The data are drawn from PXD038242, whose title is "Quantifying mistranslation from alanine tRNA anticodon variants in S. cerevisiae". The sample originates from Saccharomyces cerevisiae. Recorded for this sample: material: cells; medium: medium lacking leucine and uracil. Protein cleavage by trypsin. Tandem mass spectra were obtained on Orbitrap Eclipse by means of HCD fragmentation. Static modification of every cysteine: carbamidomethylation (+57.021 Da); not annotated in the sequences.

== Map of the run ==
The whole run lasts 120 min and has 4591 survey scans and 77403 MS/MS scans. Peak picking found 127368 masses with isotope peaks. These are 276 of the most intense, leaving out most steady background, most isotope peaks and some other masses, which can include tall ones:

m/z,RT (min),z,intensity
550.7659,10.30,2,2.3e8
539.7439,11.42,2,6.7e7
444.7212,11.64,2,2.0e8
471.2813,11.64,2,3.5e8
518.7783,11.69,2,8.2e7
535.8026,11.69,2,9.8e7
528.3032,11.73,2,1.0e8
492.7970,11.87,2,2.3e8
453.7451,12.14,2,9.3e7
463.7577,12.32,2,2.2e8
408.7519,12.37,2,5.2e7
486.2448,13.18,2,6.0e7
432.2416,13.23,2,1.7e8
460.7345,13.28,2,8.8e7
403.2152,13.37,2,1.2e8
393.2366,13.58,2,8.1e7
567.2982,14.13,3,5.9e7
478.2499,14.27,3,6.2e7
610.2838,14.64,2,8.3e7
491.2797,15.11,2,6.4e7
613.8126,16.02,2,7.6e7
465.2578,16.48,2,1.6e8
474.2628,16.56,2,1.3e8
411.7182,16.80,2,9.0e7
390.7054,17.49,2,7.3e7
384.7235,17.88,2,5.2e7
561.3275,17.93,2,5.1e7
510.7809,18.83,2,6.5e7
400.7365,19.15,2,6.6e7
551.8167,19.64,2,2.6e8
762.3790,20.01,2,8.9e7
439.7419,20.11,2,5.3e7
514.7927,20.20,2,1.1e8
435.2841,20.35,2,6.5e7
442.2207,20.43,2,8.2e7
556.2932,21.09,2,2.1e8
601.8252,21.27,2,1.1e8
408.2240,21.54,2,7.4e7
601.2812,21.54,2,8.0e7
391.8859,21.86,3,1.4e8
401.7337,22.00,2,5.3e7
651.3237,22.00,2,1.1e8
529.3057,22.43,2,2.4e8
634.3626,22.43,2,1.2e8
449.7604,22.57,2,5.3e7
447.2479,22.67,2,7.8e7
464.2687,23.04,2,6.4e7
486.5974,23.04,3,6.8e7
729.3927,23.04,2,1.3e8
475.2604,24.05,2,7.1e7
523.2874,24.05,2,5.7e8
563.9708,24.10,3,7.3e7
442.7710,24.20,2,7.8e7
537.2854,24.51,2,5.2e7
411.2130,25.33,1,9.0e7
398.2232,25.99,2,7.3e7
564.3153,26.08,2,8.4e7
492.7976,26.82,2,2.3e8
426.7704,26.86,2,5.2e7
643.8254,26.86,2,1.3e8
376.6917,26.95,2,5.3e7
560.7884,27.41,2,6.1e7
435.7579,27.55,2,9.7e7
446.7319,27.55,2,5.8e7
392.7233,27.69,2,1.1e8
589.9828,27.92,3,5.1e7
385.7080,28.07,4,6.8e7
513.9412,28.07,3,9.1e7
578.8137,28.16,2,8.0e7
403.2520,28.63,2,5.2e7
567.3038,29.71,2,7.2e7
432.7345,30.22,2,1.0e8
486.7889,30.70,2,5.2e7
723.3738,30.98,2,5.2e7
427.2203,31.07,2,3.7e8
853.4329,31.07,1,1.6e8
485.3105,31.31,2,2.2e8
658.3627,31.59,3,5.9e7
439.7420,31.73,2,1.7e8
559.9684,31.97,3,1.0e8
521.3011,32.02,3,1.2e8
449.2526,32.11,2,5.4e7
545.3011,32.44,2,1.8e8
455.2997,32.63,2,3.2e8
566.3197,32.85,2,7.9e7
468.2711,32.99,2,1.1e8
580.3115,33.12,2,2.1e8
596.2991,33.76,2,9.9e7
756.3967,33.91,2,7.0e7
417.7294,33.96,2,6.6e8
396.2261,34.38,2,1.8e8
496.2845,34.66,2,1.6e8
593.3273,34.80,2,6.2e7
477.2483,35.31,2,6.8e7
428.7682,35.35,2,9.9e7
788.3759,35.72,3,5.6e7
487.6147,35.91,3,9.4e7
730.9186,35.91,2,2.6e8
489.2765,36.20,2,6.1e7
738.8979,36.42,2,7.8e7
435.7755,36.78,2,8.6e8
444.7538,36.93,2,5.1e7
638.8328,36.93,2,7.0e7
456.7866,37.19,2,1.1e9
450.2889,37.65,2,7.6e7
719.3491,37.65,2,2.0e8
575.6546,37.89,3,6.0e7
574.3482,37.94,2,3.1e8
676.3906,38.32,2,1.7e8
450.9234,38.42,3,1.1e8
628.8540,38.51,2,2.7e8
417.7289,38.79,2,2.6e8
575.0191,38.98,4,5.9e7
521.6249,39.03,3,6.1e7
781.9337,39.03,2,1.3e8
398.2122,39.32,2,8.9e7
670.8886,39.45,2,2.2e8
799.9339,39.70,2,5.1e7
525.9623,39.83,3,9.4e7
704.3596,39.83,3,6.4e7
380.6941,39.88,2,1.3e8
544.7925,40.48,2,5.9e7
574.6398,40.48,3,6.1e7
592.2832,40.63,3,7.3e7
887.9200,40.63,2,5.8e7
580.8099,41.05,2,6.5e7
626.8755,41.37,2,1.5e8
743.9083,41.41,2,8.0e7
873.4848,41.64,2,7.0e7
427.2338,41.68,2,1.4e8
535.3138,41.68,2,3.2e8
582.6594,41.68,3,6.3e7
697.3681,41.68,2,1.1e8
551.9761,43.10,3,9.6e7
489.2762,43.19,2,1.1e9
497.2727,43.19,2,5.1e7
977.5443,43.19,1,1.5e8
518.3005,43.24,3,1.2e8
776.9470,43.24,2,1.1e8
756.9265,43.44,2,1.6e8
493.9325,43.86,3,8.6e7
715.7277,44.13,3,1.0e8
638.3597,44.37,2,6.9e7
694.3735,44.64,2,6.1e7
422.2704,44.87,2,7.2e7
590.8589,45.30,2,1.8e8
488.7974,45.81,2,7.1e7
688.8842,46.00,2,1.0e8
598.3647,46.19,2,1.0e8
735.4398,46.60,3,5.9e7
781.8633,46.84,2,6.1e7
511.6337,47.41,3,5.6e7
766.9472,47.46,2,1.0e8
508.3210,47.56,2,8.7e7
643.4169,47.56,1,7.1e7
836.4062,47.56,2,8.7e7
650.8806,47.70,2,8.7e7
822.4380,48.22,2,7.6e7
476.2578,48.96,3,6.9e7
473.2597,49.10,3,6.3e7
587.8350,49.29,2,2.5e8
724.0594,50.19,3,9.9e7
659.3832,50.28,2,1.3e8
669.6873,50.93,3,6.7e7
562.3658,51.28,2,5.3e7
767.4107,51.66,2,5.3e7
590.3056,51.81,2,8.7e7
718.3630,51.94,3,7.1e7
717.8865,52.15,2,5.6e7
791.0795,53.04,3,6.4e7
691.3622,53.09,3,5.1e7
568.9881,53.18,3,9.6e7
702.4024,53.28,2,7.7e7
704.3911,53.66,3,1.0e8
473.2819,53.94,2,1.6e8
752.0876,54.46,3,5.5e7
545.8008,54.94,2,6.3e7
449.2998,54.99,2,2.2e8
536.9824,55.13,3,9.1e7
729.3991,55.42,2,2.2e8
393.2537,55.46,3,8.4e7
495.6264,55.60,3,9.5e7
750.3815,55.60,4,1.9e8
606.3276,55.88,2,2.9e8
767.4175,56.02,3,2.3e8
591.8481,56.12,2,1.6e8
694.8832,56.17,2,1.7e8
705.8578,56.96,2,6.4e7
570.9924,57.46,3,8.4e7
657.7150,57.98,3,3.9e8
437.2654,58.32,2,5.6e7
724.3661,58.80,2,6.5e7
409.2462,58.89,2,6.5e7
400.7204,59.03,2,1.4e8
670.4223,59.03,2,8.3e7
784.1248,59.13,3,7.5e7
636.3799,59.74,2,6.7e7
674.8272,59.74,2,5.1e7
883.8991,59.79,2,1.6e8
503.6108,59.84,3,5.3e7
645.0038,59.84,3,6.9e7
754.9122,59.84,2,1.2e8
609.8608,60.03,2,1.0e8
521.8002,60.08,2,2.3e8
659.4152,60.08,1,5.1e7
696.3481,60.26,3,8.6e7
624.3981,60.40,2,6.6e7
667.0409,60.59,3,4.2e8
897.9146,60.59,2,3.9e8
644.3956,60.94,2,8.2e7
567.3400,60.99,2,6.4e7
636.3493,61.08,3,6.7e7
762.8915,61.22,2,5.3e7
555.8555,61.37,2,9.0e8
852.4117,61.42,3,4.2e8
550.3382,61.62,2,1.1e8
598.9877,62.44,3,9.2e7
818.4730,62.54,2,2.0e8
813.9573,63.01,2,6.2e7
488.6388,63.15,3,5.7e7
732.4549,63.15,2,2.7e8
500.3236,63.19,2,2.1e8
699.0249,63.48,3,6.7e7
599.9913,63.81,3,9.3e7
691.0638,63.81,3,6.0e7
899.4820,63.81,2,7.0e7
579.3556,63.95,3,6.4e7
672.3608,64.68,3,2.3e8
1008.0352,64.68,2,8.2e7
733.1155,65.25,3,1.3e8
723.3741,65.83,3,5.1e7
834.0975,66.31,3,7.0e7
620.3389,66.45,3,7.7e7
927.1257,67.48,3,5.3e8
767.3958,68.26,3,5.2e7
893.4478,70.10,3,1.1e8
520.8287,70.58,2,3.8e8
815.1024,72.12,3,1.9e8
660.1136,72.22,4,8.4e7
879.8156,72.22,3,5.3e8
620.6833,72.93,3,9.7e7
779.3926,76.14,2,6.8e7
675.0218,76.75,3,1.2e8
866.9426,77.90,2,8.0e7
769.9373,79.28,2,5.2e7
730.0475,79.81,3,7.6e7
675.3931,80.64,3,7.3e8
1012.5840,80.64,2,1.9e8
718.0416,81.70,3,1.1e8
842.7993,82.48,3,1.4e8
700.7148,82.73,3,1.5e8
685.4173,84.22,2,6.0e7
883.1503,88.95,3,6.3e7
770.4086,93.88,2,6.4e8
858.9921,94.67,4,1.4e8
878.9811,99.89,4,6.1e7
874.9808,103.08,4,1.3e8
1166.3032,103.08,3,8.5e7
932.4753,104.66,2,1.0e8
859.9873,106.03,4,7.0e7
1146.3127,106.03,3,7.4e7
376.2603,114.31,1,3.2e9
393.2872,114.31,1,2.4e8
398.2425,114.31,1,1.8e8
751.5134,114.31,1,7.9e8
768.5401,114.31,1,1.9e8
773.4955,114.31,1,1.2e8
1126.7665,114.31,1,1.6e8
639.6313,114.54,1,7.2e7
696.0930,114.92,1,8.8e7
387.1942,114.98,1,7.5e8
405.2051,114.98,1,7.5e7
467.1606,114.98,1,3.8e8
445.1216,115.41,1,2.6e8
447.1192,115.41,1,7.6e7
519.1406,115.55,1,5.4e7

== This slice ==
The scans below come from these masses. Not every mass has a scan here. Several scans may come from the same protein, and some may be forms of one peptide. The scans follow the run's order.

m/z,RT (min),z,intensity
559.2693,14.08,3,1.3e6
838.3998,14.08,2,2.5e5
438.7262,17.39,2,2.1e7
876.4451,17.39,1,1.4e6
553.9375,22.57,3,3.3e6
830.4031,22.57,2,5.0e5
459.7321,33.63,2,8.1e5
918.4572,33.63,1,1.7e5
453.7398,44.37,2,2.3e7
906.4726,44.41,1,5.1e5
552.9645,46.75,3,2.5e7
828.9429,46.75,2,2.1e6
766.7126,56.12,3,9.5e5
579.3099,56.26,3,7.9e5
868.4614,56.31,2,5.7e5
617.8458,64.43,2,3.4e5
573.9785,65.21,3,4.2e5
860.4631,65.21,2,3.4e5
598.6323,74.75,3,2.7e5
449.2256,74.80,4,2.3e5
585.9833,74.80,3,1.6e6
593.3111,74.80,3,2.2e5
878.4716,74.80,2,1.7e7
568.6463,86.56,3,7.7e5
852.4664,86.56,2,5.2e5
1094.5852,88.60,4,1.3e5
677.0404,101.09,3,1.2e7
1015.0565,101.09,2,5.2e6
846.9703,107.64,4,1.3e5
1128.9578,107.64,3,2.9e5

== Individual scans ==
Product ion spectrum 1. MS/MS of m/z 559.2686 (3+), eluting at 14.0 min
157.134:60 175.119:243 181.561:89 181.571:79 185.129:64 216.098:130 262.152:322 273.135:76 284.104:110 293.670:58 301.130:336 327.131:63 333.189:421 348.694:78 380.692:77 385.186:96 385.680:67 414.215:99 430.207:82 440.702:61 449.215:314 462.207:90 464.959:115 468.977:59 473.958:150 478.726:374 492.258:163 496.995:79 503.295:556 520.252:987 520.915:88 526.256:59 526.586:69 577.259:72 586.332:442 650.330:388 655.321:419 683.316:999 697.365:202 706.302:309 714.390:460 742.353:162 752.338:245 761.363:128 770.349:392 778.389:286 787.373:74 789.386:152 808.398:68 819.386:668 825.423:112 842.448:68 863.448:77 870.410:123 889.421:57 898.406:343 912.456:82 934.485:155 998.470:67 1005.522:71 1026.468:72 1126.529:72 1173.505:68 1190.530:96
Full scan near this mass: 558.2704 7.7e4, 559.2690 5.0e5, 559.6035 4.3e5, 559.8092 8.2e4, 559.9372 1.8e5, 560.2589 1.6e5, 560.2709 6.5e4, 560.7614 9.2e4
Peptide: RYEAYSQQM[Oxidation]K[Acetyl]ASR (very high, 99%)
From: Cell division control protein 48 (CDC48, P25694)
Fragment ions: 175.119: y1+, 216.098: internal-SQ, 262.152: y2+, 333.189: y3+, 380.692: y6-H2O++, 385.680: b6++, 440.702: b7-H2O++, 449.215: b3+, 492.258: a4+, 503.295: y4+, 520.252: b4+, 586.332: y5-CH4SO+, 650.330: y5+, 655.321: a5+, 683.316: b5+, 714.390: y6-CH4SO+, 742.353: a6+, 752.338: b6-H2O+, 761.363: y6-NH3+, 770.349: b6+, 778.389: y6+, 842.448: y7-CH4SO+, 870.410: a7+, 889.421: y7-NH3+, 898.406: b7+, 998.470: a8+, 1026.468: b8+, 1173.505: b9+

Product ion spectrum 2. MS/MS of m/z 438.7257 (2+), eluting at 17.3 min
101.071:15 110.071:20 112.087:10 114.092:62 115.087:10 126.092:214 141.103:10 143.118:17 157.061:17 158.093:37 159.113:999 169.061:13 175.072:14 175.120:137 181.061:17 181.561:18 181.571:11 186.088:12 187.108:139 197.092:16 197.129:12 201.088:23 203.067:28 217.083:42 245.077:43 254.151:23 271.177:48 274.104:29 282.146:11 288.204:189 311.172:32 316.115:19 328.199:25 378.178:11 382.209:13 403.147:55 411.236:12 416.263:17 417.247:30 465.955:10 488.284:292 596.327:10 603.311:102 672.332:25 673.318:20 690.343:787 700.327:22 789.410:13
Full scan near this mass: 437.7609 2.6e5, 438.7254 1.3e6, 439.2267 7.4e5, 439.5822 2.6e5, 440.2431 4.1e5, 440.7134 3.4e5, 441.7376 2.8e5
Peptide: SVSDAELR (very high, 99%)
From: Cell division control protein 48 (CDC48, P25694)
Fragment ions: 112.087: imm(R-NH3), 158.093: y1-NH3+, 159.113: a2+, 175.072: internal-SD-CO, 175.120: y1+, 187.108: b2+, 201.088: internal-AE, 203.067: internal-SD, 271.177: y2-NH3+, 274.104: internal-SDA, 288.204: y2+, 316.115: internal-DAE, 403.147: internal-SDAE, 417.247: y3+, 488.284: y4+, 603.311: y5+, 672.332: y6-H2O+, 673.318: y6-NH3+, 690.343: y6+, 789.410: y7+

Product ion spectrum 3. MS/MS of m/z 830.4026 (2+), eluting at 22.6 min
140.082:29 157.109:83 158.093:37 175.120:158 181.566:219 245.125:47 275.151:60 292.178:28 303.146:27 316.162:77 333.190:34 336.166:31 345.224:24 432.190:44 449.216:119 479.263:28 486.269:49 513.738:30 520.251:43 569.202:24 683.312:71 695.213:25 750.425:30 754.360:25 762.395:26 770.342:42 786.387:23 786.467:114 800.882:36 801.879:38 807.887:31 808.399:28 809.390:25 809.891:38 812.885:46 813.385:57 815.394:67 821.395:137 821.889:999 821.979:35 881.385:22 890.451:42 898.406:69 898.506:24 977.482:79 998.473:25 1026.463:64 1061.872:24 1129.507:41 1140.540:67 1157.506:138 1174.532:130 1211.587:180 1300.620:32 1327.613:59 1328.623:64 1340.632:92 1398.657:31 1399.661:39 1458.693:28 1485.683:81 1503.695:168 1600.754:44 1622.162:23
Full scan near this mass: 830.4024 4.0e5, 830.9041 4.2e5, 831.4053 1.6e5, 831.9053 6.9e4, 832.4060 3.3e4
Relative to scan 1, the neutral mass is about 15.99 Da lighter. The peaks in common include scan 1's b3+, b4+, b5+, b6+, b7+, b8+, y1+ and y3+. Moved by the same mass: scan 1's b9+ to 1157.506, y6+ to 762.395.
Peptide: RYEAYSQQMK[Acetyl]ASR (very high, 99%)
From: Cell division control protein 48 (CDC48, P25694)
Fragment ions: 157.109: y1-H2O+, 158.093: y1-NH3+, 175.120: y1+, 245.125: y2-NH3+, 292.178: a2+, 303.146: b2-NH3+, 316.162: y3-NH3+, 333.190: y3+, 432.190: b3-NH3+, 449.216: b3+, 486.269: y4-NH3+, 513.738: b8++, 520.251: b4+, 683.312: b5+, 762.395: y6+, 770.342: b6+, 821.395: precursor-H2O++, 821.889: precursor-NH3++, 881.385: b7-NH3+, 890.451: y7+, 898.406: b7+, 977.482: y8+, 998.473: a8+, 1026.463: b8+, 1129.507: a9+, 1140.540: y9+, 1157.506: b9+, 1211.587: y10+, 1327.613: b10+, 1328.623: b10+ 13C, 1340.632: y11+, 1398.657: b11+, 1399.661: b11+ 13C, 1485.683: b12+, 1503.695: y12+

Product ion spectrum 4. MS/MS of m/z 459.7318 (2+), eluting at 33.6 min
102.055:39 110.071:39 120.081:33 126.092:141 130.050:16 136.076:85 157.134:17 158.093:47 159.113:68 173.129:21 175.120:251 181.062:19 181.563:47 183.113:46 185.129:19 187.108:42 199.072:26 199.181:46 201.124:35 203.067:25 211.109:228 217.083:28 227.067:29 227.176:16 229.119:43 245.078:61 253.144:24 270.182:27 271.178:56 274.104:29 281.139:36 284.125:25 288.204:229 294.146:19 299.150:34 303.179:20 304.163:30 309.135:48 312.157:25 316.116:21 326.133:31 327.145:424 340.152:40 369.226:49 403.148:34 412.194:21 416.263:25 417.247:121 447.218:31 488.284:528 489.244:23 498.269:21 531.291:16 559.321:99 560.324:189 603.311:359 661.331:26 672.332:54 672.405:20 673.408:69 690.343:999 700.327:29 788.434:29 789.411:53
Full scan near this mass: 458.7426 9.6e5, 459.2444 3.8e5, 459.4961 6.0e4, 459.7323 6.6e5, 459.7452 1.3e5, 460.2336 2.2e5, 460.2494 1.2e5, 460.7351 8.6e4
Relative to scan 2, this peptide measures about 42.01 Da heavier. Recurring here: scan 2's y1+, y2+, y3+, y4+, y5+, y6+ and y7+. Shifted by that mass: that scan's b2+ to 229.119.
Peptide: [Acetyl]-SVSDAELR (high, 90%)
From: Cell division control protein 48 (CDC48, P25694)
Fragment ions: 102.055: a1+, 130.050: b1+, 158.093: y1-NH3+, 159.113: internal-VS-CO, 175.120: y1+, 187.108: internal-VS, 201.124: a2+, 203.067: internal-SD, 211.109: b2-H2O+, 229.119: b2+, 271.178: y2-NH3+, 274.104: internal-SDA, 288.204: y2+, 316.116: internal-DAE, 403.148: internal-SDAE, 417.247: y3+, 488.284: y4+, 603.311: y5+, 672.332: y6-H2O+, 690.343: y6+, 789.411: y7+

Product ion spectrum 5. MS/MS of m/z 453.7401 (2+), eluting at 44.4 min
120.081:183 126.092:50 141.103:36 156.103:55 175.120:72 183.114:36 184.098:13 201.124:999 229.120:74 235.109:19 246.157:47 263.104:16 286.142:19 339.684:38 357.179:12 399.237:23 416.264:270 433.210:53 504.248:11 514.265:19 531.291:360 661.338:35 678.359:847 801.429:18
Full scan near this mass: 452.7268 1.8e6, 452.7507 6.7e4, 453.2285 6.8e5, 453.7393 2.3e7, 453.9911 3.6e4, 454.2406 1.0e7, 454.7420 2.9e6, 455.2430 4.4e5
Peptide: DIFDK[Acetyl]AR (very high, 99%)
From: Cell division control protein 48 (CDC48, P25694)
Fragment ions: 120.081: imm(F), 126.092: imm(K(ac)-NH3), 175.120: y1+, 201.124: a2+, 229.120: b2+, 235.109: internal-FD-CO, 246.157: y2+, 263.104: internal-FD, 286.142: internal-DK[Acetyl], 339.684: y5++, 357.179: internal-DK[Acetyl]A, 399.237: y3-NH3+, 416.264: y3+, 433.210: internal-FDK[Acetyl], 504.248: internal-FDK[Acetyl]A, 514.265: y4-NH3+, 531.291: y4+, 661.338: y5-NH3+, 678.359: y5+

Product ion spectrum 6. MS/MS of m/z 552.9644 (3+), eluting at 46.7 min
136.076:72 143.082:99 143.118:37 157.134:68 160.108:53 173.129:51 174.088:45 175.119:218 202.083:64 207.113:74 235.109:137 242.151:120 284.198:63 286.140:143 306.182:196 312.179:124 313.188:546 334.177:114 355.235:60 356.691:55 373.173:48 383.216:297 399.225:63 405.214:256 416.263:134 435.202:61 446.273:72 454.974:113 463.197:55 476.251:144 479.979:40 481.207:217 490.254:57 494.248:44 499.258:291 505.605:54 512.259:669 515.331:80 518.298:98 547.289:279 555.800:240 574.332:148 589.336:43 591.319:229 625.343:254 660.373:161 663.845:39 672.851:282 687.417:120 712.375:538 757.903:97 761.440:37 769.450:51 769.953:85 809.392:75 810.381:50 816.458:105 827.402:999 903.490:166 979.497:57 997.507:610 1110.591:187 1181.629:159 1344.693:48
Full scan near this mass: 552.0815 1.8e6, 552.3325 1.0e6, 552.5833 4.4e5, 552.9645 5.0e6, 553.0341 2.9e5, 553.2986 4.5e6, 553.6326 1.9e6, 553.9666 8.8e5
Peptide: AAK[Acetyl]YAIK[Acetyl]DSIEAHR (high, 90%)
From: Cell division control protein 48 (CDC48, P25694)
Fragment ions: 136.076: imm(Y), 143.082: b2+, 143.118: imm(K(ac)), 175.119: y1+, 207.113: internal-YA-CO, 235.109: internal-YA, 242.151: internal-AK[Acetyl], 284.198: internal-IK[Acetyl], 286.140: internal-K[Acetyl]D, 306.182: internal-K[Acetyl]Y-CO, 312.179: y2+, 313.188: b3+, 334.177: internal-K[Acetyl]Y, 355.235: internal-AIK[Acetyl], 356.691: y6++, 373.173: internal-K[Acetyl]DS, 383.216: y3+, 399.225: internal-IK[Acetyl]D, 405.214: internal-AK[Acetyl]Y, 476.251: b4+, 490.254: y8-H2O++, 494.248: y4-H2O+, 499.258: y8++, 505.605: y12+++, 512.259: y4+, 518.298: internal-K[Acetyl]YAI, 547.289: b5+, 555.800: y9++, 591.319: y10++, 625.343: y5+, 660.373: b6+, 663.845: y11-H2O++, 672.851: y11++, 712.375: y6+, 757.903: y12++, 809.392: y7-H2O+, 810.381: y7-NH3+, 827.402: y7+, 979.497: y8-H2O+, 997.507: y8+, 1110.591: y9+, 1181.629: y10+, 1344.693: y11+

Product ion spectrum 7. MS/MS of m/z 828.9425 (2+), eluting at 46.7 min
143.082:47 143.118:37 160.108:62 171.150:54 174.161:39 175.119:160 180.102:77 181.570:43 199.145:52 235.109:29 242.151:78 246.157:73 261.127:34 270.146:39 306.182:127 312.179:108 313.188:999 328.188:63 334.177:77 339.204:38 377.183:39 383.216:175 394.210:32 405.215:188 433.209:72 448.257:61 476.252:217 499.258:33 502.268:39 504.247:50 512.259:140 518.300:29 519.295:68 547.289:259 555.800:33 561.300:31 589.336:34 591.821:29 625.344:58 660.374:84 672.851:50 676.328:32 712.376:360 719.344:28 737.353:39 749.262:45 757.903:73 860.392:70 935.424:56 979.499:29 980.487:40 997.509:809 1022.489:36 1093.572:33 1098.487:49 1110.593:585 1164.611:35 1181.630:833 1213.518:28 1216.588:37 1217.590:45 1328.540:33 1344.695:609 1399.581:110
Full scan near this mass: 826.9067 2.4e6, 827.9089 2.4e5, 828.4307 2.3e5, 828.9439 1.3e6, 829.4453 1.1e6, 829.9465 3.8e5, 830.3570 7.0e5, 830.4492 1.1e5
The same neutral mass as scan 6, at another charge and at about the same time. The peaks in common include scan 6's y8+, y8++, y9+, y9++, y10+, y11+, y11++ and y12++.
Peptide: AAK[Acetyl]YAIK[Acetyl]DSIEAHR (high, 90%)
From: Cell division control protein 48 (CDC48, P25694)
Fragment ions: 143.082: b2+, 143.118: imm(K(ac)), 175.119: y1+, 235.109: internal-YA, 242.151: internal-AK[Acetyl], 306.182: internal-K[Acetyl]Y-CO, 312.179: y2+, 313.188: b3+, 334.177: internal-K[Acetyl]Y, 383.216: y3+, 405.215: internal-AK[Acetyl]Y, 448.257: a4+, 476.252: b4+, 499.258: y8++, 512.259: y4+, 518.300: internal-K[Acetyl]YAI, 519.295: a5+, 547.289: b5+, 555.800: y9++, 625.344: y5+, 660.374: b6+, 672.851: y11++, 712.376: y6+, 757.903: y12++, 979.499: y8-H2O+, 980.487: y8-NH3+, 997.509: y8+, 1093.572: y9-NH3+, 1110.593: y9+, 1164.611: y10-NH3+, 1181.630: y10+, 1344.695: y11+

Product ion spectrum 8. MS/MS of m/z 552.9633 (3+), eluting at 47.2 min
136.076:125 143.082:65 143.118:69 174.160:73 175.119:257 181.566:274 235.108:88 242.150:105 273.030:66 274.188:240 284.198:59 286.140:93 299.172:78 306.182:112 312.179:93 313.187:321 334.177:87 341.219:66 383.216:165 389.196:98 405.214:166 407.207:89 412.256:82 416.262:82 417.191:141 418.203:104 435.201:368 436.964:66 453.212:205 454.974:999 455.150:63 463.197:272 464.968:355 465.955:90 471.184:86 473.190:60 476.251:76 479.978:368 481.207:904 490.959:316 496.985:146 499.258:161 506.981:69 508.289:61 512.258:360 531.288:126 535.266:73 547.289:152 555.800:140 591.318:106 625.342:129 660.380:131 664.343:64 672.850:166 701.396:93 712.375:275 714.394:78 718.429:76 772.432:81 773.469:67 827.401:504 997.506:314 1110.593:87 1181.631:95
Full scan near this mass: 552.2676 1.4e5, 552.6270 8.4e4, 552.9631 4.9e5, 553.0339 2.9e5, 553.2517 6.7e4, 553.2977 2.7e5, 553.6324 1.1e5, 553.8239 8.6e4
Same neutral mass as scan 7, at another charge. The peaks in common include that scan's y5+, y6+, y8+, y8++, y9+, y9++, y10+ and y11++.
Peptide: AAK[Acetyl]YAIK[Acetyl]DSIEAHR (high, 90%)
From: Cell division control protein 48 (CDC48, P25694)
Fragment ions: 136.076: imm(Y), 143.082: b2+, 143.118: imm(K(ac)), 175.119: y1+, 312.179: y2+, 313.187: b3+, 383.216: y3+, 405.214: internal-AK[Acetyl]Y, 476.251: b4+, 499.258: y8++, 512.258: y4+, 547.289: b5+, 555.800: y9++, 591.318: y10++, 625.342: y5+, 664.343: b12-H2O++, 672.850: y11++, 712.375: y6+, 827.401: y7+, 997.506: y8+, 1110.593: y9+, 1181.631: y10+

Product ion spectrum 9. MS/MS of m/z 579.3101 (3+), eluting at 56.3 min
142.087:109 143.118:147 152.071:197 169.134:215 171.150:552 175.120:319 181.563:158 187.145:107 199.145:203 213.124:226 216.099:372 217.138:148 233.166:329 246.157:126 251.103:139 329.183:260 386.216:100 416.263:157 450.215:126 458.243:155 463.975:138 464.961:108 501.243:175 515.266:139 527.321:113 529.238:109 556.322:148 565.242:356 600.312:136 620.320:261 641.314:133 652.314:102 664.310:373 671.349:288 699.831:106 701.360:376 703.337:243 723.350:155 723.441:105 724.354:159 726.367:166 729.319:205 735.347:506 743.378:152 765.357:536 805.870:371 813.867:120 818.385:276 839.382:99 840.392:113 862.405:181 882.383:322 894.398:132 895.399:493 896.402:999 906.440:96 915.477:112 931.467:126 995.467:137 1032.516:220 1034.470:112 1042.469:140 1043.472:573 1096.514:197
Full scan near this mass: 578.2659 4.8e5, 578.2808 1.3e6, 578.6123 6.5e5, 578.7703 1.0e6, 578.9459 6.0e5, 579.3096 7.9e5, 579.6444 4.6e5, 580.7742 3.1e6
Peptide: VVSQLLTLM[Oxidation]DGM[Oxidation]K[Acetyl]AR (very high, 99%)
From: Cell division control protein 48 (CDC48, P25694)
Fragment ions: 143.118: imm(K(ac)), 171.150: a2+, 175.120: y1+, 199.145: b2+, 246.157: y2+, 329.183: internal-SQL, 416.263: y3+, 527.321: b5+, 556.322: y5-CH4SO+, 620.320: y5+, 671.349: y6-CH4SO+, 723.441: b7-H2O+, 735.347: y6+, 818.385: y7-CH4SO+, 882.383: y7+, 931.467: y8-CH4SO+, 995.467: y8+, 1032.516: y9-CH4SO+, 1096.514: y9+

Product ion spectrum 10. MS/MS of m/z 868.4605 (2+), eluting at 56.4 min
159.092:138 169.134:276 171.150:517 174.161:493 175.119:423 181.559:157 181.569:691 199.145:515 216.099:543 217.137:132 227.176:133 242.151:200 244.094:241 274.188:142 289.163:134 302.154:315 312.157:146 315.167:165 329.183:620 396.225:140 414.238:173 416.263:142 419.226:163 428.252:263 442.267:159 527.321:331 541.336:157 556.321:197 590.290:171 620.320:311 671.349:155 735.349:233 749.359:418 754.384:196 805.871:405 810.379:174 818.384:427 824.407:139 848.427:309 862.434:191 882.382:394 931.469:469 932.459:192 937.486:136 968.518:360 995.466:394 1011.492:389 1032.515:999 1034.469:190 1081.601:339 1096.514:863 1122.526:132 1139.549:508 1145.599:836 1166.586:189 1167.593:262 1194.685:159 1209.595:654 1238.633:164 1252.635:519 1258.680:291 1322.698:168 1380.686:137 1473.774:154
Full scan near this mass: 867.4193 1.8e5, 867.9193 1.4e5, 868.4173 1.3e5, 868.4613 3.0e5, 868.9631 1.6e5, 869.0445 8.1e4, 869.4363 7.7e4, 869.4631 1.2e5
Same neutral mass as scan 9, at another charge and at about the same time. The peaks in common include scan 9's b5+, y1+, y3+, y5+, y6+, y7+, y8+ and y9+.
Peptide: VVSQLLTLM[Oxidation]DGM[Oxidation]K[Acetyl]AR (very high, 99%)
From: Cell division control protein 48 (CDC48, P25694)
Fragment ions: 171.150: a2+, 175.119: y1+, 199.145: b2+, 315.167: internal-VSQ, 329.183: internal-SQL, 396.225: b4-H2O+, 414.238: b4+, 416.263: y3+, 428.252: internal-VSQL, 442.267: internal-SQLL, 527.321: b5+, 556.321: y5-CH4SO+, 620.320: y5+, 671.349: y6-CH4SO+, 735.349: y6+, 818.384: y7-CH4SO+, 882.382: y7+, 931.469: y8-CH4SO+, 995.466: y8+, 1032.515: y9-CH4SO+, 1096.514: y9+, 1145.599: y10-CH4SO+, 1209.595: y10+, 1258.680: y11-CH4SO+, 1473.774: y13-CH4SO+

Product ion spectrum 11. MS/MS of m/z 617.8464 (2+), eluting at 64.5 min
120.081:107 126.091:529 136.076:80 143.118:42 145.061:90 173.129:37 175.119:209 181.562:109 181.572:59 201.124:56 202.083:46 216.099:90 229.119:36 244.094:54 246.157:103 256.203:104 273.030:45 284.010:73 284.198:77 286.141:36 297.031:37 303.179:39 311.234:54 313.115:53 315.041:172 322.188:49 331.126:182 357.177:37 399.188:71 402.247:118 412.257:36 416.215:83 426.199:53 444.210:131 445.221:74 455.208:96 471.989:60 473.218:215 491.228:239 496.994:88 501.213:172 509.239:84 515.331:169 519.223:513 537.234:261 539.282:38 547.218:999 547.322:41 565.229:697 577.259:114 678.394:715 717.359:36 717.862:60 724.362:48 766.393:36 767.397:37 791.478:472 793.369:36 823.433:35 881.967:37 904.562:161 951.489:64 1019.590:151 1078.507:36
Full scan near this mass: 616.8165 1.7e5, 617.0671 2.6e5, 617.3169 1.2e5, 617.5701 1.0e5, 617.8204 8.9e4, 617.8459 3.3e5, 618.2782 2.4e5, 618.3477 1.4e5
Peptide: SGADLLYIVQR (very high, 99%)
From: Cell division control protein 48 (CDC48, P25694)
Fragment ions: 136.076: imm(Y), 145.061: b2+, 175.119: y1+, 216.099: b3+, 244.094: internal-GAD, 303.179: y2+, 313.115: b4-H2O+, 331.126: b4+, 357.177: internal-GADL, 402.247: y3+, 416.215: a5+, 426.199: b5-H2O+, 444.210: b5+, 515.331: y4+, 539.282: b6-H2O+, 678.394: y5+, 791.478: y6+, 904.562: y7+, 1019.590: y8+

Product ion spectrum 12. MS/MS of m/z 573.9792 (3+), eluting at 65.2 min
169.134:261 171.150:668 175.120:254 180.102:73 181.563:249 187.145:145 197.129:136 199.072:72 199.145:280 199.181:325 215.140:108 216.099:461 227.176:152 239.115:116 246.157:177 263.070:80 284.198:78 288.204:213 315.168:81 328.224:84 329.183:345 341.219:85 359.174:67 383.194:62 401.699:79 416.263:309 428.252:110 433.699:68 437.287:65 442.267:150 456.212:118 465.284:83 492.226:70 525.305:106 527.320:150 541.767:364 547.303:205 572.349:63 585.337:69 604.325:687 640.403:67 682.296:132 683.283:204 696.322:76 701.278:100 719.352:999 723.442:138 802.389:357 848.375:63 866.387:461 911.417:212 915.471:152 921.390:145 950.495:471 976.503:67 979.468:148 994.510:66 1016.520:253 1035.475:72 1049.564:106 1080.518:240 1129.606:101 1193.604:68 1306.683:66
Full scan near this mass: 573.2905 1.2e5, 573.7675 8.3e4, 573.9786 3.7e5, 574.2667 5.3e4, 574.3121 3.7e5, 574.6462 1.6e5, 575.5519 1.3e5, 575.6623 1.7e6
Against scan 10, this peptide measures about 15.99 Da lighter. Recurring here: that scan's b2+, b5+, y1+ and y3+. Moved by the same mass: that scan's y5+ to 604.325, y6+ to 719.352, y7+ to 866.387, y8+ to 979.468, y9+ to 1080.518.
Peptide: VVSQLLTLM[Oxidation]DGMK[Acetyl]AR (very high, 99%)
From: Cell division control protein 48 (CDC48, P25694)
Fragment ions: 171.150: a2+, 175.120: y1+, 187.145: internal-LT-CO, 197.129: internal-LT-H2O, 199.145: b2+, 199.181: internal-LL-CO, 215.140: internal-LT, 216.099: internal-SQ, 227.176: internal-LL, 246.157: y2+, 263.070: internal-M[Oxidation]D, 315.168: internal-VSQ, 328.224: internal-LLT, 329.183: internal-SQL, 359.174: internal-GMK[Acetyl], 401.699: y7-CH4SO++, 416.263: y3+, 428.252: internal-VSQL, 433.699: y7++, 442.267: internal-SQLL, 527.320: b5+, 547.303: y4+, 604.325: y5+, 640.403: b6+, 719.352: y6+, 723.442: b7-H2O+, 802.389: y7-CH4SO+, 848.375: y7-H2O+, 866.387: y7+, 915.471: y8-CH4SO+, 979.468: y8+, 1016.520: y9-CH4SO+, 1080.518: y9+, 1129.606: y10-CH4SO+, 1193.604: y10+, 1306.683: y11+

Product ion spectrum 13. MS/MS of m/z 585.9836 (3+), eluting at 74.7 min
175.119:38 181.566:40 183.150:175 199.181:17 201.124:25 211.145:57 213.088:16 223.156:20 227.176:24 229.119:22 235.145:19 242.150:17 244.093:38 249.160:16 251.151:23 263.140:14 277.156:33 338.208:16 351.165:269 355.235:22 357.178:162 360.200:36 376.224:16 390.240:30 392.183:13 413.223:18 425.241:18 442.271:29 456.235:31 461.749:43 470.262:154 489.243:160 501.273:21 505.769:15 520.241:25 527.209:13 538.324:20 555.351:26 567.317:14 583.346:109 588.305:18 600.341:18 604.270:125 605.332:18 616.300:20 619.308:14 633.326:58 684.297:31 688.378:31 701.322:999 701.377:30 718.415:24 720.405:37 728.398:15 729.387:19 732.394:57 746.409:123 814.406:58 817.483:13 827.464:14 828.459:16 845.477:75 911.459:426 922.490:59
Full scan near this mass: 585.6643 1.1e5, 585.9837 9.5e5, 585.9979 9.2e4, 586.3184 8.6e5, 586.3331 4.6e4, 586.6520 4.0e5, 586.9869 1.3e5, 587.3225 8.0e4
Peptide: LDQLIYVPLPDENAR (very high, 99%)
From: Cell division control protein 48 (CDC48, P25694)
Fragment ions: 175.119: y1+, 183.150: internal-PL-CO, 199.181: internal-LI-CO, 201.124: a2+, 211.145: internal-PL, 213.088: internal-PD, 227.176: internal-LI, 229.119: b2+, 235.145: internal-YV-CO, 242.150: internal-QL, 244.093: internal-DQ, 249.160: internal-IY-CO, 263.140: internal-YV, 277.156: internal-IY, 351.165: y6++, 355.235: internal-QLI, 357.178: b3+, 360.200: y3+, 376.224: internal-IYV, 390.240: internal-LIY, 442.271: a4+, 456.235: y8++, 470.262: b4+, 489.243: y4+, 505.769: y9++, 527.209: internal-PDENA, 555.351: a5+, 583.346: b5+, 604.270: y5+, 684.297: y6-NH3+, 701.322: y6+, 718.415: a6+, 728.398: b6-H2O+, 729.387: b6-NH3+, 746.409: b6+, 814.406: y7+, 817.483: a7+, 827.464: b7-H2O+, 828.459: b7-NH3+, 845.477: b7+, 911.459: y8+

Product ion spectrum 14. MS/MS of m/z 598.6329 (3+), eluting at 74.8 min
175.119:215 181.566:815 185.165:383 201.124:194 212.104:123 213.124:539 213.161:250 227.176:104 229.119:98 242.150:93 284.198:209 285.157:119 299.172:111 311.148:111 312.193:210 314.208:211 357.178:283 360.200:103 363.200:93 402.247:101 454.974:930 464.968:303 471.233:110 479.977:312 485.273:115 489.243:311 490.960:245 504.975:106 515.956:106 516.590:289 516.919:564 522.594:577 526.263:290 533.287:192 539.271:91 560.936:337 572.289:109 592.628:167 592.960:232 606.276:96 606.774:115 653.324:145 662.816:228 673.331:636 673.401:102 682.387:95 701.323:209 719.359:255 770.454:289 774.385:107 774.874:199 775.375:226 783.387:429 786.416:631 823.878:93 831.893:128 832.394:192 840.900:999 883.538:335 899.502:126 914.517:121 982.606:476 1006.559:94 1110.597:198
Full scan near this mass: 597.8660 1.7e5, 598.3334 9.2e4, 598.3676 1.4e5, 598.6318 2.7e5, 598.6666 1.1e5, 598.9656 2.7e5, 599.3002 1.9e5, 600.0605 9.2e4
Relative to scan 13, this peptide measures about 37.95 Da heavier. The peaks in common include that scan's b2+, b3+, y1+, y3+ and y4+.
Peptide: LDQLIYVPLPDENAR with a calcium ion in place of two protons (+37.947 Da) (unlocalised) (high, 90%)
From: Cell division control protein 48 (CDC48, P25694)
Fragment ions: 175.119: y1+, 201.124: a2+, 229.119: b2+, 357.178: b3+, 360.200: y3+, 471.233: y4-H2O+, 489.243: y4+, 522.594: y13+++, 560.936: y14+++, 592.628: precursor-H2O+++, 592.960: precursor-NH3+++, 606.276: y10++, 606.774: y10++ 13C, 662.816: y11++, 719.359: y12++, 774.385: y13-H2O++, 774.874: y13-NH3++, 775.375: y13-NH3++ 13C, 783.387: y13++, 831.893: y14-H2O++, 832.394: y14-NH3++, 840.900: y14++

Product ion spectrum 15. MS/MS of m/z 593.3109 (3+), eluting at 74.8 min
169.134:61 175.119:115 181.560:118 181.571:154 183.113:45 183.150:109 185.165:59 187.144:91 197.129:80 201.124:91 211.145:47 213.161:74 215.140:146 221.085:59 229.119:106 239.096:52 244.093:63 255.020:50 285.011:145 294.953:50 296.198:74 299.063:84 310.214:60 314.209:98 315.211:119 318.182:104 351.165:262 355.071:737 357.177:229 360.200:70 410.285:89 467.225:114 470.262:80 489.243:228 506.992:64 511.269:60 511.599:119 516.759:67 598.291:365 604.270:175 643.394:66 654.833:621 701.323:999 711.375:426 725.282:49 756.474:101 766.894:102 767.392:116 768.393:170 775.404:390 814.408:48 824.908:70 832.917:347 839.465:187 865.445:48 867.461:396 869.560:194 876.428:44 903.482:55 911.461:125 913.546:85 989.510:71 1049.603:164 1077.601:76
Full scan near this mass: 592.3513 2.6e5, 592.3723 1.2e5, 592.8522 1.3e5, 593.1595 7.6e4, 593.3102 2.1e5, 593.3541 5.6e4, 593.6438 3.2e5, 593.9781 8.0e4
Peptide: unknown

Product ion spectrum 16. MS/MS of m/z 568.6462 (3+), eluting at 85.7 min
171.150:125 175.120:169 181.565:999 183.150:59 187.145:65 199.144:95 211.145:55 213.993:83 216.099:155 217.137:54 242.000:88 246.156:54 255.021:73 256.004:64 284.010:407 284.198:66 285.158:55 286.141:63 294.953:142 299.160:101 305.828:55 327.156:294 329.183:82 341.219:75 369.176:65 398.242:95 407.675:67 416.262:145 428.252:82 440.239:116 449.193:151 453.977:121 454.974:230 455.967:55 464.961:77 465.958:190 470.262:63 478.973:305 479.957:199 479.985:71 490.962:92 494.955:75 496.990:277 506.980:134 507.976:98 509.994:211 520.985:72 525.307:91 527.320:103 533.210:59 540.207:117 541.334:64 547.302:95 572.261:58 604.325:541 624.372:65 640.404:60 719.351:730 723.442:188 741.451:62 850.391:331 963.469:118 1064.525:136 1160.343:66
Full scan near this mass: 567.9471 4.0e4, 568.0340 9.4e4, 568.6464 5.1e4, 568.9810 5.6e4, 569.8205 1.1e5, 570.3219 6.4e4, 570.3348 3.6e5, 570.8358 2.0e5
Against scan 12, the neutral mass is about 16.00 Da lighter. Recurring here: that scan's b5+, b6+, y1+, y2+, y3+, y4+, y5+ and y6+. Shifted by that mass: scan 12's y7+ to 850.391, y8+ to 963.469, y9+ to 1064.525.
Peptide: VVSQLLTLMDGMK[Acetyl]AR (very high, 99%)
From: Cell division control protein 48 (CDC48, P25694)
Fragment ions: 171.150: a2+, 175.120: y1+, 199.144: b2+, 246.156: y2+, 329.183: internal-SQL, 416.262: y3+, 428.252: internal-VSQL, 527.320: b5+, 547.302: y4+, 604.325: y5+, 640.404: b6+, 719.351: y6+, 723.442: b7-H2O+, 741.451: b7+, 850.391: y7+, 963.469: y8+, 1064.525: y9+

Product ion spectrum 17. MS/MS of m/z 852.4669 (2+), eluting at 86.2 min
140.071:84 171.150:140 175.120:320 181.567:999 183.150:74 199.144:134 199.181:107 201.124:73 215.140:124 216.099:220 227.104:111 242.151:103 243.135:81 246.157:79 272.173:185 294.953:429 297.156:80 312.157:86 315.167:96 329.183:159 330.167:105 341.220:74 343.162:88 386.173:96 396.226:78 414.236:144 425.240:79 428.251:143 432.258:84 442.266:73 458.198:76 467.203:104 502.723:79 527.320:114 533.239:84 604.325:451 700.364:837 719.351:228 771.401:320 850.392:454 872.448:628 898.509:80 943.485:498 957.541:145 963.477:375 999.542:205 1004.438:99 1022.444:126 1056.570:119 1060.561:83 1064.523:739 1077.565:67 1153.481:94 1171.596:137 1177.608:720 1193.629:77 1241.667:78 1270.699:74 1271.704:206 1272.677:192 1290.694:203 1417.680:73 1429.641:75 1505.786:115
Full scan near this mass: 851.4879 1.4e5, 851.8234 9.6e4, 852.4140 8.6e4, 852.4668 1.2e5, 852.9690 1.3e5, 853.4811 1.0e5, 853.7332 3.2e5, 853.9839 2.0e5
Same neutral mass as scan 16, in a different charge state and at about the same time. Recurring here: scan 16's b5+, y1+, y2+, y5+, y6+, y7+, y8+ and y9+.
Peptide: VVSQLLTLMDGMK[Acetyl]AR (very high, 99%)
From: Cell division control protein 48 (CDC48, P25694)
Fragment ions: 171.150: a2+, 175.120: y1+, 199.144: b2+, 246.157: y2+, 297.156: internal-VSQ-H2O, 315.167: internal-VSQ, 329.183: internal-SQL, 396.226: b4-H2O+, 414.236: b4+, 428.251: internal-VSQL, 442.266: internal-SQLL, 527.320: b5+, 604.325: y5+, 719.351: y6+, 850.392: y7+, 963.477: y8+, 1064.523: y9+, 1177.608: y10+, 1272.677: y11-H2O+, 1290.694: y11+, 1505.786: y13+

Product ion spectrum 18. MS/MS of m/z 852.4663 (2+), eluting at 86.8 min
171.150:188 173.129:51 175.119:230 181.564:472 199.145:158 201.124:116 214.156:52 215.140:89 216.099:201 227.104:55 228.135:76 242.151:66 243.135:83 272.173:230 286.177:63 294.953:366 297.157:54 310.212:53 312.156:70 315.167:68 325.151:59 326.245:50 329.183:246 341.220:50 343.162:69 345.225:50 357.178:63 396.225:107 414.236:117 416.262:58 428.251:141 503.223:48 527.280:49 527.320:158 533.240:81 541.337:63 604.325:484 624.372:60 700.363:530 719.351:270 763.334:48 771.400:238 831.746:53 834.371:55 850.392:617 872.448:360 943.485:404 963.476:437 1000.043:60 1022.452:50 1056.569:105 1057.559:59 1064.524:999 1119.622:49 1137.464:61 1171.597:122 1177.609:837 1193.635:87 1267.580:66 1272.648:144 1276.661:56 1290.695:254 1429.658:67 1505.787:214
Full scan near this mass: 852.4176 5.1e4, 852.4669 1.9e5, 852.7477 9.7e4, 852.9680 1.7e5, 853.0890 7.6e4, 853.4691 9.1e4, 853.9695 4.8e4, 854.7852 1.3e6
The same precursor as scan 17. Recurring here: that scan's y5+, y6+, y7+, y8+, y9+, y10+, y11+ and y13+.
Peptide: VVSQLLTLMDGMK[Acetyl]AR (very high, 99%)
From: Cell division control protein 48 (CDC48, P25694)
Fragment ions: 171.150: a2+, 175.119: y1+, 199.145: b2+, 214.156: internal-QL-CO, 215.140: internal-LT, 216.099: internal-SQ, 242.151: internal-QL, 286.177: b3+, 297.157: internal-VSQ-H2O, 315.167: internal-VSQ, 329.183: internal-SQL, 396.225: b4-H2O+, 414.236: b4+, 416.262: y3+, 428.251: internal-VSQL, 527.320: b5+, 604.325: y5+, 719.351: y6+, 850.392: y7+, 963.476: y8+, 1064.524: y9+, 1177.609: y10+, 1290.695: y11+, 1505.787: y13+

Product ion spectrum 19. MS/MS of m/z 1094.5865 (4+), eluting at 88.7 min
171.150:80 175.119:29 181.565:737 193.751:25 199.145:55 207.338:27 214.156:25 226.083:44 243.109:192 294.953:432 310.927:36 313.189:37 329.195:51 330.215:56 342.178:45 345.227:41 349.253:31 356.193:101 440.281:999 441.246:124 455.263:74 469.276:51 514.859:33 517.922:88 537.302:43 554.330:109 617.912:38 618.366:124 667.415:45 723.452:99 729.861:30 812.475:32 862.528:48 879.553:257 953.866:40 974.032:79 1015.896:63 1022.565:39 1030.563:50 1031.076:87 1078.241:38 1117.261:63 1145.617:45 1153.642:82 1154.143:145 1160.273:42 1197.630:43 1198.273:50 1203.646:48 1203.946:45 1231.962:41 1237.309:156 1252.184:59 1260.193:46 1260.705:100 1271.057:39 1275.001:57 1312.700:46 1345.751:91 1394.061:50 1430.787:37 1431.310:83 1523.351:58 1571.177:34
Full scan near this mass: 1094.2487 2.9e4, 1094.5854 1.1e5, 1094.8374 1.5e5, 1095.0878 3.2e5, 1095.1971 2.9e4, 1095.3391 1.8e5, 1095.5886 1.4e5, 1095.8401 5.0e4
Peptide: VVNQLLTEMDGMNAK[Acetyl]K[Acetyl]NVFVIGATNRPDQIDPAILRPGR (very low, 30%); else none of these (moderate, 70%)
From: Cell division control protein 48 (CDC48, P25694), if the peptide is right
Fragment ions: 171.150: a2+, 175.119: y1+, 199.145: b2+, 313.189: b3+, 329.195: y3+, 342.178: internal-VNQ, 356.193: internal-NQL, 440.281: y8++, 441.246: b4+, 455.263: internal-K[Acetyl]K[Acetyl]N, 469.276: internal-NQLL, 537.302: b5-NH3+, 554.330: b5+, 618.366: y11++, 667.415: b6+, 862.528: y8-NH3+, 879.553: y8+, 953.866: y25+++, 974.032: y18++, 1153.642: y21++, 1154.143: y21++ 13C, 1160.273: y31+++, 1260.193: y23++, 1260.705: y23++ 13C, 1430.787: y13-NH3+

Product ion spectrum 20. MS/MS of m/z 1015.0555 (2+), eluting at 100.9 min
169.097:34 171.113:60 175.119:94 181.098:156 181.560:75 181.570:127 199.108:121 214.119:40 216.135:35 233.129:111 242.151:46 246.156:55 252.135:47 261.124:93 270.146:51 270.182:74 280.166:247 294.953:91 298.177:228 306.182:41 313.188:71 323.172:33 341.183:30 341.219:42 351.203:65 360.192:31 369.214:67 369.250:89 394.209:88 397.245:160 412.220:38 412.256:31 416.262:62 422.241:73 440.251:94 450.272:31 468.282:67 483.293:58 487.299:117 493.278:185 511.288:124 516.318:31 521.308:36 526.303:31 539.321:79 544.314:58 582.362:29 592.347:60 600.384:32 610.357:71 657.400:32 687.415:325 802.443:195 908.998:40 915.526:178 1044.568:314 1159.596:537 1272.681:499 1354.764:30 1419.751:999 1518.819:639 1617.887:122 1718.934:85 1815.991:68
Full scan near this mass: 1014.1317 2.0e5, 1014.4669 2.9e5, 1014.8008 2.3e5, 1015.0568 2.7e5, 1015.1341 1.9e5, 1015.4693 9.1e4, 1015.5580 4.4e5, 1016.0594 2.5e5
Peptide: AAAPTVVFLDELDSIAK[Acetyl]AR (very high, 99%)
From: Cell division control protein 48 (CDC48, P25694)
Fragment ions: 169.097: internal-AP, 171.113: internal-PT-CO, 175.119: y1+, 181.098: internal-PT-H2O, 199.108: internal-PT, 214.119: b3+, 242.151: internal-AK[Acetyl], 246.156: y2+, 252.135: internal-APT-H2O, 270.146: internal-APT, 280.166: internal-PTV-H2O, 298.177: internal-PTV, 313.188: internal-AK[Acetyl]A, 341.183: internal-AAPT, 369.214: internal-APTV, 394.209: b5-H2O+, 397.245: internal-PTVV, 412.220: b5+, 416.262: y3+, 483.293: a6+, 487.299: y4+, 493.278: b6-H2O+, 511.288: b6+, 544.314: internal-PTVVF, 582.362: a7+, 592.347: b7-H2O+, 600.384: y5+, 610.357: b7+, 657.400: internal-PTVVFL, 687.415: y6+, 802.443: y7+, 915.526: y8+, 1044.568: y9+, 1159.596: y10+, 1272.681: y11+, 1419.751: y12+, 1518.819: y13+, 1617.887: y14+, 1718.934: y15+, 1815.991: y16+

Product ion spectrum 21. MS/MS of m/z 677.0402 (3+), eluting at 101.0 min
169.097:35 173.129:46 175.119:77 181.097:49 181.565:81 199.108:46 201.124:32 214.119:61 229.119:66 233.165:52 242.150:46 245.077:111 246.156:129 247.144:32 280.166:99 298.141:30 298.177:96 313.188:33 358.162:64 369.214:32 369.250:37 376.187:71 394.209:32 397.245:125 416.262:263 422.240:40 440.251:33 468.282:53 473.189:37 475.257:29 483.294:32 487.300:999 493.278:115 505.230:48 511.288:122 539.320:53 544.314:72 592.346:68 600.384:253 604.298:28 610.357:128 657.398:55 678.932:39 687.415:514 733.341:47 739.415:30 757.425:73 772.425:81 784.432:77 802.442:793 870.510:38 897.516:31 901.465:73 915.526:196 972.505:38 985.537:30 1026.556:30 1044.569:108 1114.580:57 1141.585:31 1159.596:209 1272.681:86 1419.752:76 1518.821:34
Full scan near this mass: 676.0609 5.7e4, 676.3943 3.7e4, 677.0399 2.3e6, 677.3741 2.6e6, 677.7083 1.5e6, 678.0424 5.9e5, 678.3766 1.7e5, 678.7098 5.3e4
The same neutral mass as scan 20, at another charge and at about the same time. The peaks in common include that scan's y6+, y7+, y8+, y9+, y10+, y11+, y12+ and y13+.
Peptide: AAAPTVVFLDELDSIAK[Acetyl]AR (very high, 99%)
From: Cell division control protein 48 (CDC48, P25694)
Fragment ions: 169.097: internal-AP, 173.129: internal-TV-CO, 175.119: y1+, 181.097: internal-PT-H2O, 199.108: internal-PT, 201.124: internal-TV, 214.119: b3+, 229.119: internal-LD, 242.150: internal-AK[Acetyl], 245.077: internal-DE, 246.156: y2+, 247.144: internal-VF, 280.166: internal-PTV-H2O, 298.177: internal-PTV, 313.188: internal-AK[Acetyl]A, 358.162: internal-LDE, 369.214: internal-APTV, 376.187: internal-FLD, 394.209: b5-H2O+, 397.245: internal-PTVV, 416.262: y3+, 473.189: internal-DELD, 475.257: internal-VFLD, 483.294: a6+, 487.300: y4+, 493.278: b6-H2O+, 505.230: internal-FLDE, 511.288: b6+, 544.314: internal-PTVVF, 592.346: b7-H2O+, 600.384: y5+, 610.357: b7+, 657.398: internal-PTVVFL, 687.415: y6+, 739.415: b8-H2O+, 757.425: b8+, 784.432: y7-H2O+, 802.442: y7+, 870.510: b9+, 897.516: y8-H2O+, 915.526: y8+, 985.537: b10+, 1026.556: y9-H2O+, 1044.569: y9+, 1114.580: b11+, 1141.585: y10-H2O+, 1159.596: y10+, 1272.681: y11+, 1419.752: y12+, 1518.821: y13+

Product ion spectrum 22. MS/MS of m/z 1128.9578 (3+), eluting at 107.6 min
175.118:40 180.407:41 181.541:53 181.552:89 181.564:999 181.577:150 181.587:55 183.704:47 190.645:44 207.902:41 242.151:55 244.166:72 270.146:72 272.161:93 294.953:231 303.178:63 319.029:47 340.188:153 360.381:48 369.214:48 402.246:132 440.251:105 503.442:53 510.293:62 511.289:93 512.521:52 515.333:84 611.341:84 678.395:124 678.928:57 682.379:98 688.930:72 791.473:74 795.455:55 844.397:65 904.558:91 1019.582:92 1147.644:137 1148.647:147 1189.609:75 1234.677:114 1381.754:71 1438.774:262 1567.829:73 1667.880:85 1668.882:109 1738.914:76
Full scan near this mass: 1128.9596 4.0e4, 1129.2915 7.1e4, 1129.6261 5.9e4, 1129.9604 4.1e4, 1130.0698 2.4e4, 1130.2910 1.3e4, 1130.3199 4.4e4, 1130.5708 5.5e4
Against scan 11, this peptide measures about 2150.17 Da heavier. The peaks in common include scan 11's y1+, y2+, y3+, y4+, y5+, y6+, y7+ and y8+.
Peptide: K[Acetyl]TPLEPGLELTAIAK[Acetyl]ATQGFSGADLLYIVQR (high, 90%)
From: Cell division control protein 48 (CDC48, P25694)
Fragment ions: 175.118: y1+, 244.166: a2+, 272.161: b2+, 303.178: y2+, 340.188: internal-PLE, 369.214: b3+, 402.246: y3+, 510.293: y8++, 515.333: y4+, 611.341: b5+, 678.395: y5+, 682.379: y12-H2O++, 791.473: y6+, 904.558: y7+, 1019.582: y8+, 1147.644: y10+, 1148.647: y10+ 13C, 1234.677: y11+, 1381.754: y12+, 1438.774: y13+, 1667.880: y15+, 1668.882: y15+ 13C, 1738.914: y16+

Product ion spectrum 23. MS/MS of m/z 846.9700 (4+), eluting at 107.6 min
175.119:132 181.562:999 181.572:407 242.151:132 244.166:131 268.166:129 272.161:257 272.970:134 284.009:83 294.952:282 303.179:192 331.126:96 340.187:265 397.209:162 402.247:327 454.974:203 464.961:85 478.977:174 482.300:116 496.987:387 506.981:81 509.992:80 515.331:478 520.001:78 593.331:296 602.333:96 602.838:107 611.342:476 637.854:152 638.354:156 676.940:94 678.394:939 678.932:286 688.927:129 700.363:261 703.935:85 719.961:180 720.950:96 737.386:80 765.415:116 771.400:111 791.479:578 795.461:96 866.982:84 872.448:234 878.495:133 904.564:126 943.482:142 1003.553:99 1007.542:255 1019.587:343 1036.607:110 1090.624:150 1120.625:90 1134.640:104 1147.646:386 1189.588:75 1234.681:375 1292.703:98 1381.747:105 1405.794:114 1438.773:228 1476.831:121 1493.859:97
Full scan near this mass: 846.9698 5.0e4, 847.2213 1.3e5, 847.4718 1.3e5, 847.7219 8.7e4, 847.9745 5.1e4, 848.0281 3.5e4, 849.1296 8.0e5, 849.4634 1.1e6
The same neutral mass as scan 22, in a different charge state and at about the same time. Recurring here: that scan's y5+, y6+, y7+, y8+, y10+, y11+, y12+ and y13+.
Peptide: K[Acetyl]TPLEPGLELTAIAK[Acetyl]ATQGFSGADLLYIVQR (high, 85%); else none of these (very low, 15%)
From: Cell division control protein 48 (CDC48, P25694)
Fragment ions: 175.119: y1+, 242.151: internal-AK[Acetyl], 244.166: a2+, 268.166: internal-PGL, 272.161: b2+, 303.179: y2+, 331.126: internal-SGAD, 340.187: internal-PLE, 397.209: internal-LEPG, 402.247: y3+, 482.300: b4+, 515.331: y4+, 593.331: b5-H2O+, 602.333: b11-H2O++, 602.838: b11-H2O++ 13C, 611.342: b5+, 637.854: b12-H2O++, 638.354: b12-NH3++, 678.394: y5+, 765.415: b7+, 791.479: y6+, 878.495: b8+, 904.564: y7+, 1007.542: b9+, 1019.587: y8+, 1090.624: y9+, 1120.625: b10+, 1147.646: y10+, 1234.681: y11+, 1292.703: b12+, 1381.747: y12+, 1405.794: b13+, 1438.773: y13+, 1476.831: b14+

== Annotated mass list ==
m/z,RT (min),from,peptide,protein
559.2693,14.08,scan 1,RYEAYSQQM[Oxidation]K[Acetyl]ASR,CDC48
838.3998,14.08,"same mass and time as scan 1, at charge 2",RYEAYSQQM[Oxidation]K[Acetyl]ASR,CDC48
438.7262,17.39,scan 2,SVSDAELR,CDC48
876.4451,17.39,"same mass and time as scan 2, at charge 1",SVSDAELR,CDC48
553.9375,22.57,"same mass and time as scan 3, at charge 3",RYEAYSQQMK[Acetyl]ASR,CDC48
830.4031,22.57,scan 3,RYEAYSQQMK[Acetyl]ASR,CDC48
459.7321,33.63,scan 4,[Acetyl]-SVSDAELR,CDC48
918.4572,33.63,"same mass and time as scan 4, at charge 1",[Acetyl]-SVSDAELR,CDC48
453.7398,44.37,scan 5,DIFDK[Acetyl]AR,CDC48
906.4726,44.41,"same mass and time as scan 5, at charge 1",DIFDK[Acetyl]AR,CDC48
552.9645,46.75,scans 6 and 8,AAK[Acetyl]YAIK[Acetyl]DSIEAHR,CDC48
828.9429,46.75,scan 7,AAK[Acetyl]YAIK[Acetyl]DSIEAHR,CDC48
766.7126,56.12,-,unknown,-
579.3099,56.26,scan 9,VVSQLLTLM[Oxidation]DGM[Oxidation]K[Acetyl]AR,CDC48
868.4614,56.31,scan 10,VVSQLLTLM[Oxidation]DGM[Oxidation]K[Acetyl]AR,CDC48
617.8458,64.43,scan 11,SGADLLYIVQR,CDC48
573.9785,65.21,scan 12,VVSQLLTLM[Oxidation]DGMK[Acetyl]AR,CDC48
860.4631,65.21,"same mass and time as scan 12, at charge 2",VVSQLLTLM[Oxidation]DGMK[Acetyl]AR,CDC48
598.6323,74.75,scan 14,"LDQLIYVPLPDENAR and a calcium ion in place of two protons (+37.947 Da), position not fixed by the fragments",CDC48
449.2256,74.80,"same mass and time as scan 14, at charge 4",LDQLIYVPLPDENAR + a calcium ion in place of two protons (+37.947 Da) (site open),CDC48
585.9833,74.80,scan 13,LDQLIYVPLPDENAR,CDC48
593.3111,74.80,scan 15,unknown,-
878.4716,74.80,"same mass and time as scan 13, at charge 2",LDQLIYVPLPDENAR,CDC48
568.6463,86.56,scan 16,VVSQLLTLMDGMK[Acetyl]AR,CDC48
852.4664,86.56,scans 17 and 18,VVSQLLTLMDGMK[Acetyl]AR,CDC48
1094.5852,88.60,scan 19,VVNQLLTEMDGMNAK[Acetyl]K[Acetyl]NVFVIGATNRPDQIDPAILRPGR (only a guess),"CDC48, if the peptide is right"
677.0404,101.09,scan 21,AAAPTVVFLDELDSIAK[Acetyl]AR,CDC48
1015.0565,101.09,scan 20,AAAPTVVFLDELDSIAK[Acetyl]AR,CDC48
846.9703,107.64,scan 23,K[Acetyl]TPLEPGLELTAIAK[Acetyl]ATQGFSGADLLYIVQR,CDC48
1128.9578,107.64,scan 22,K[Acetyl]TPLEPGLELTAIAK[Acetyl]ATQGFSGADLLYIVQR,CDC48

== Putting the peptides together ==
- Scans 1, 2, 3, 4, 5, 6, 7, 8, 9, 10, 11, 12, 13, 14, 16, 17, 18, 20, 21, 22 and 23: 9 peptides of Cell division control protein 48 (CDC48, P25694). These scans cover residues 334-348, 571-596, 649-663, 673-717 and 768-788 of its 835 residues. Scan 19 may belong here too.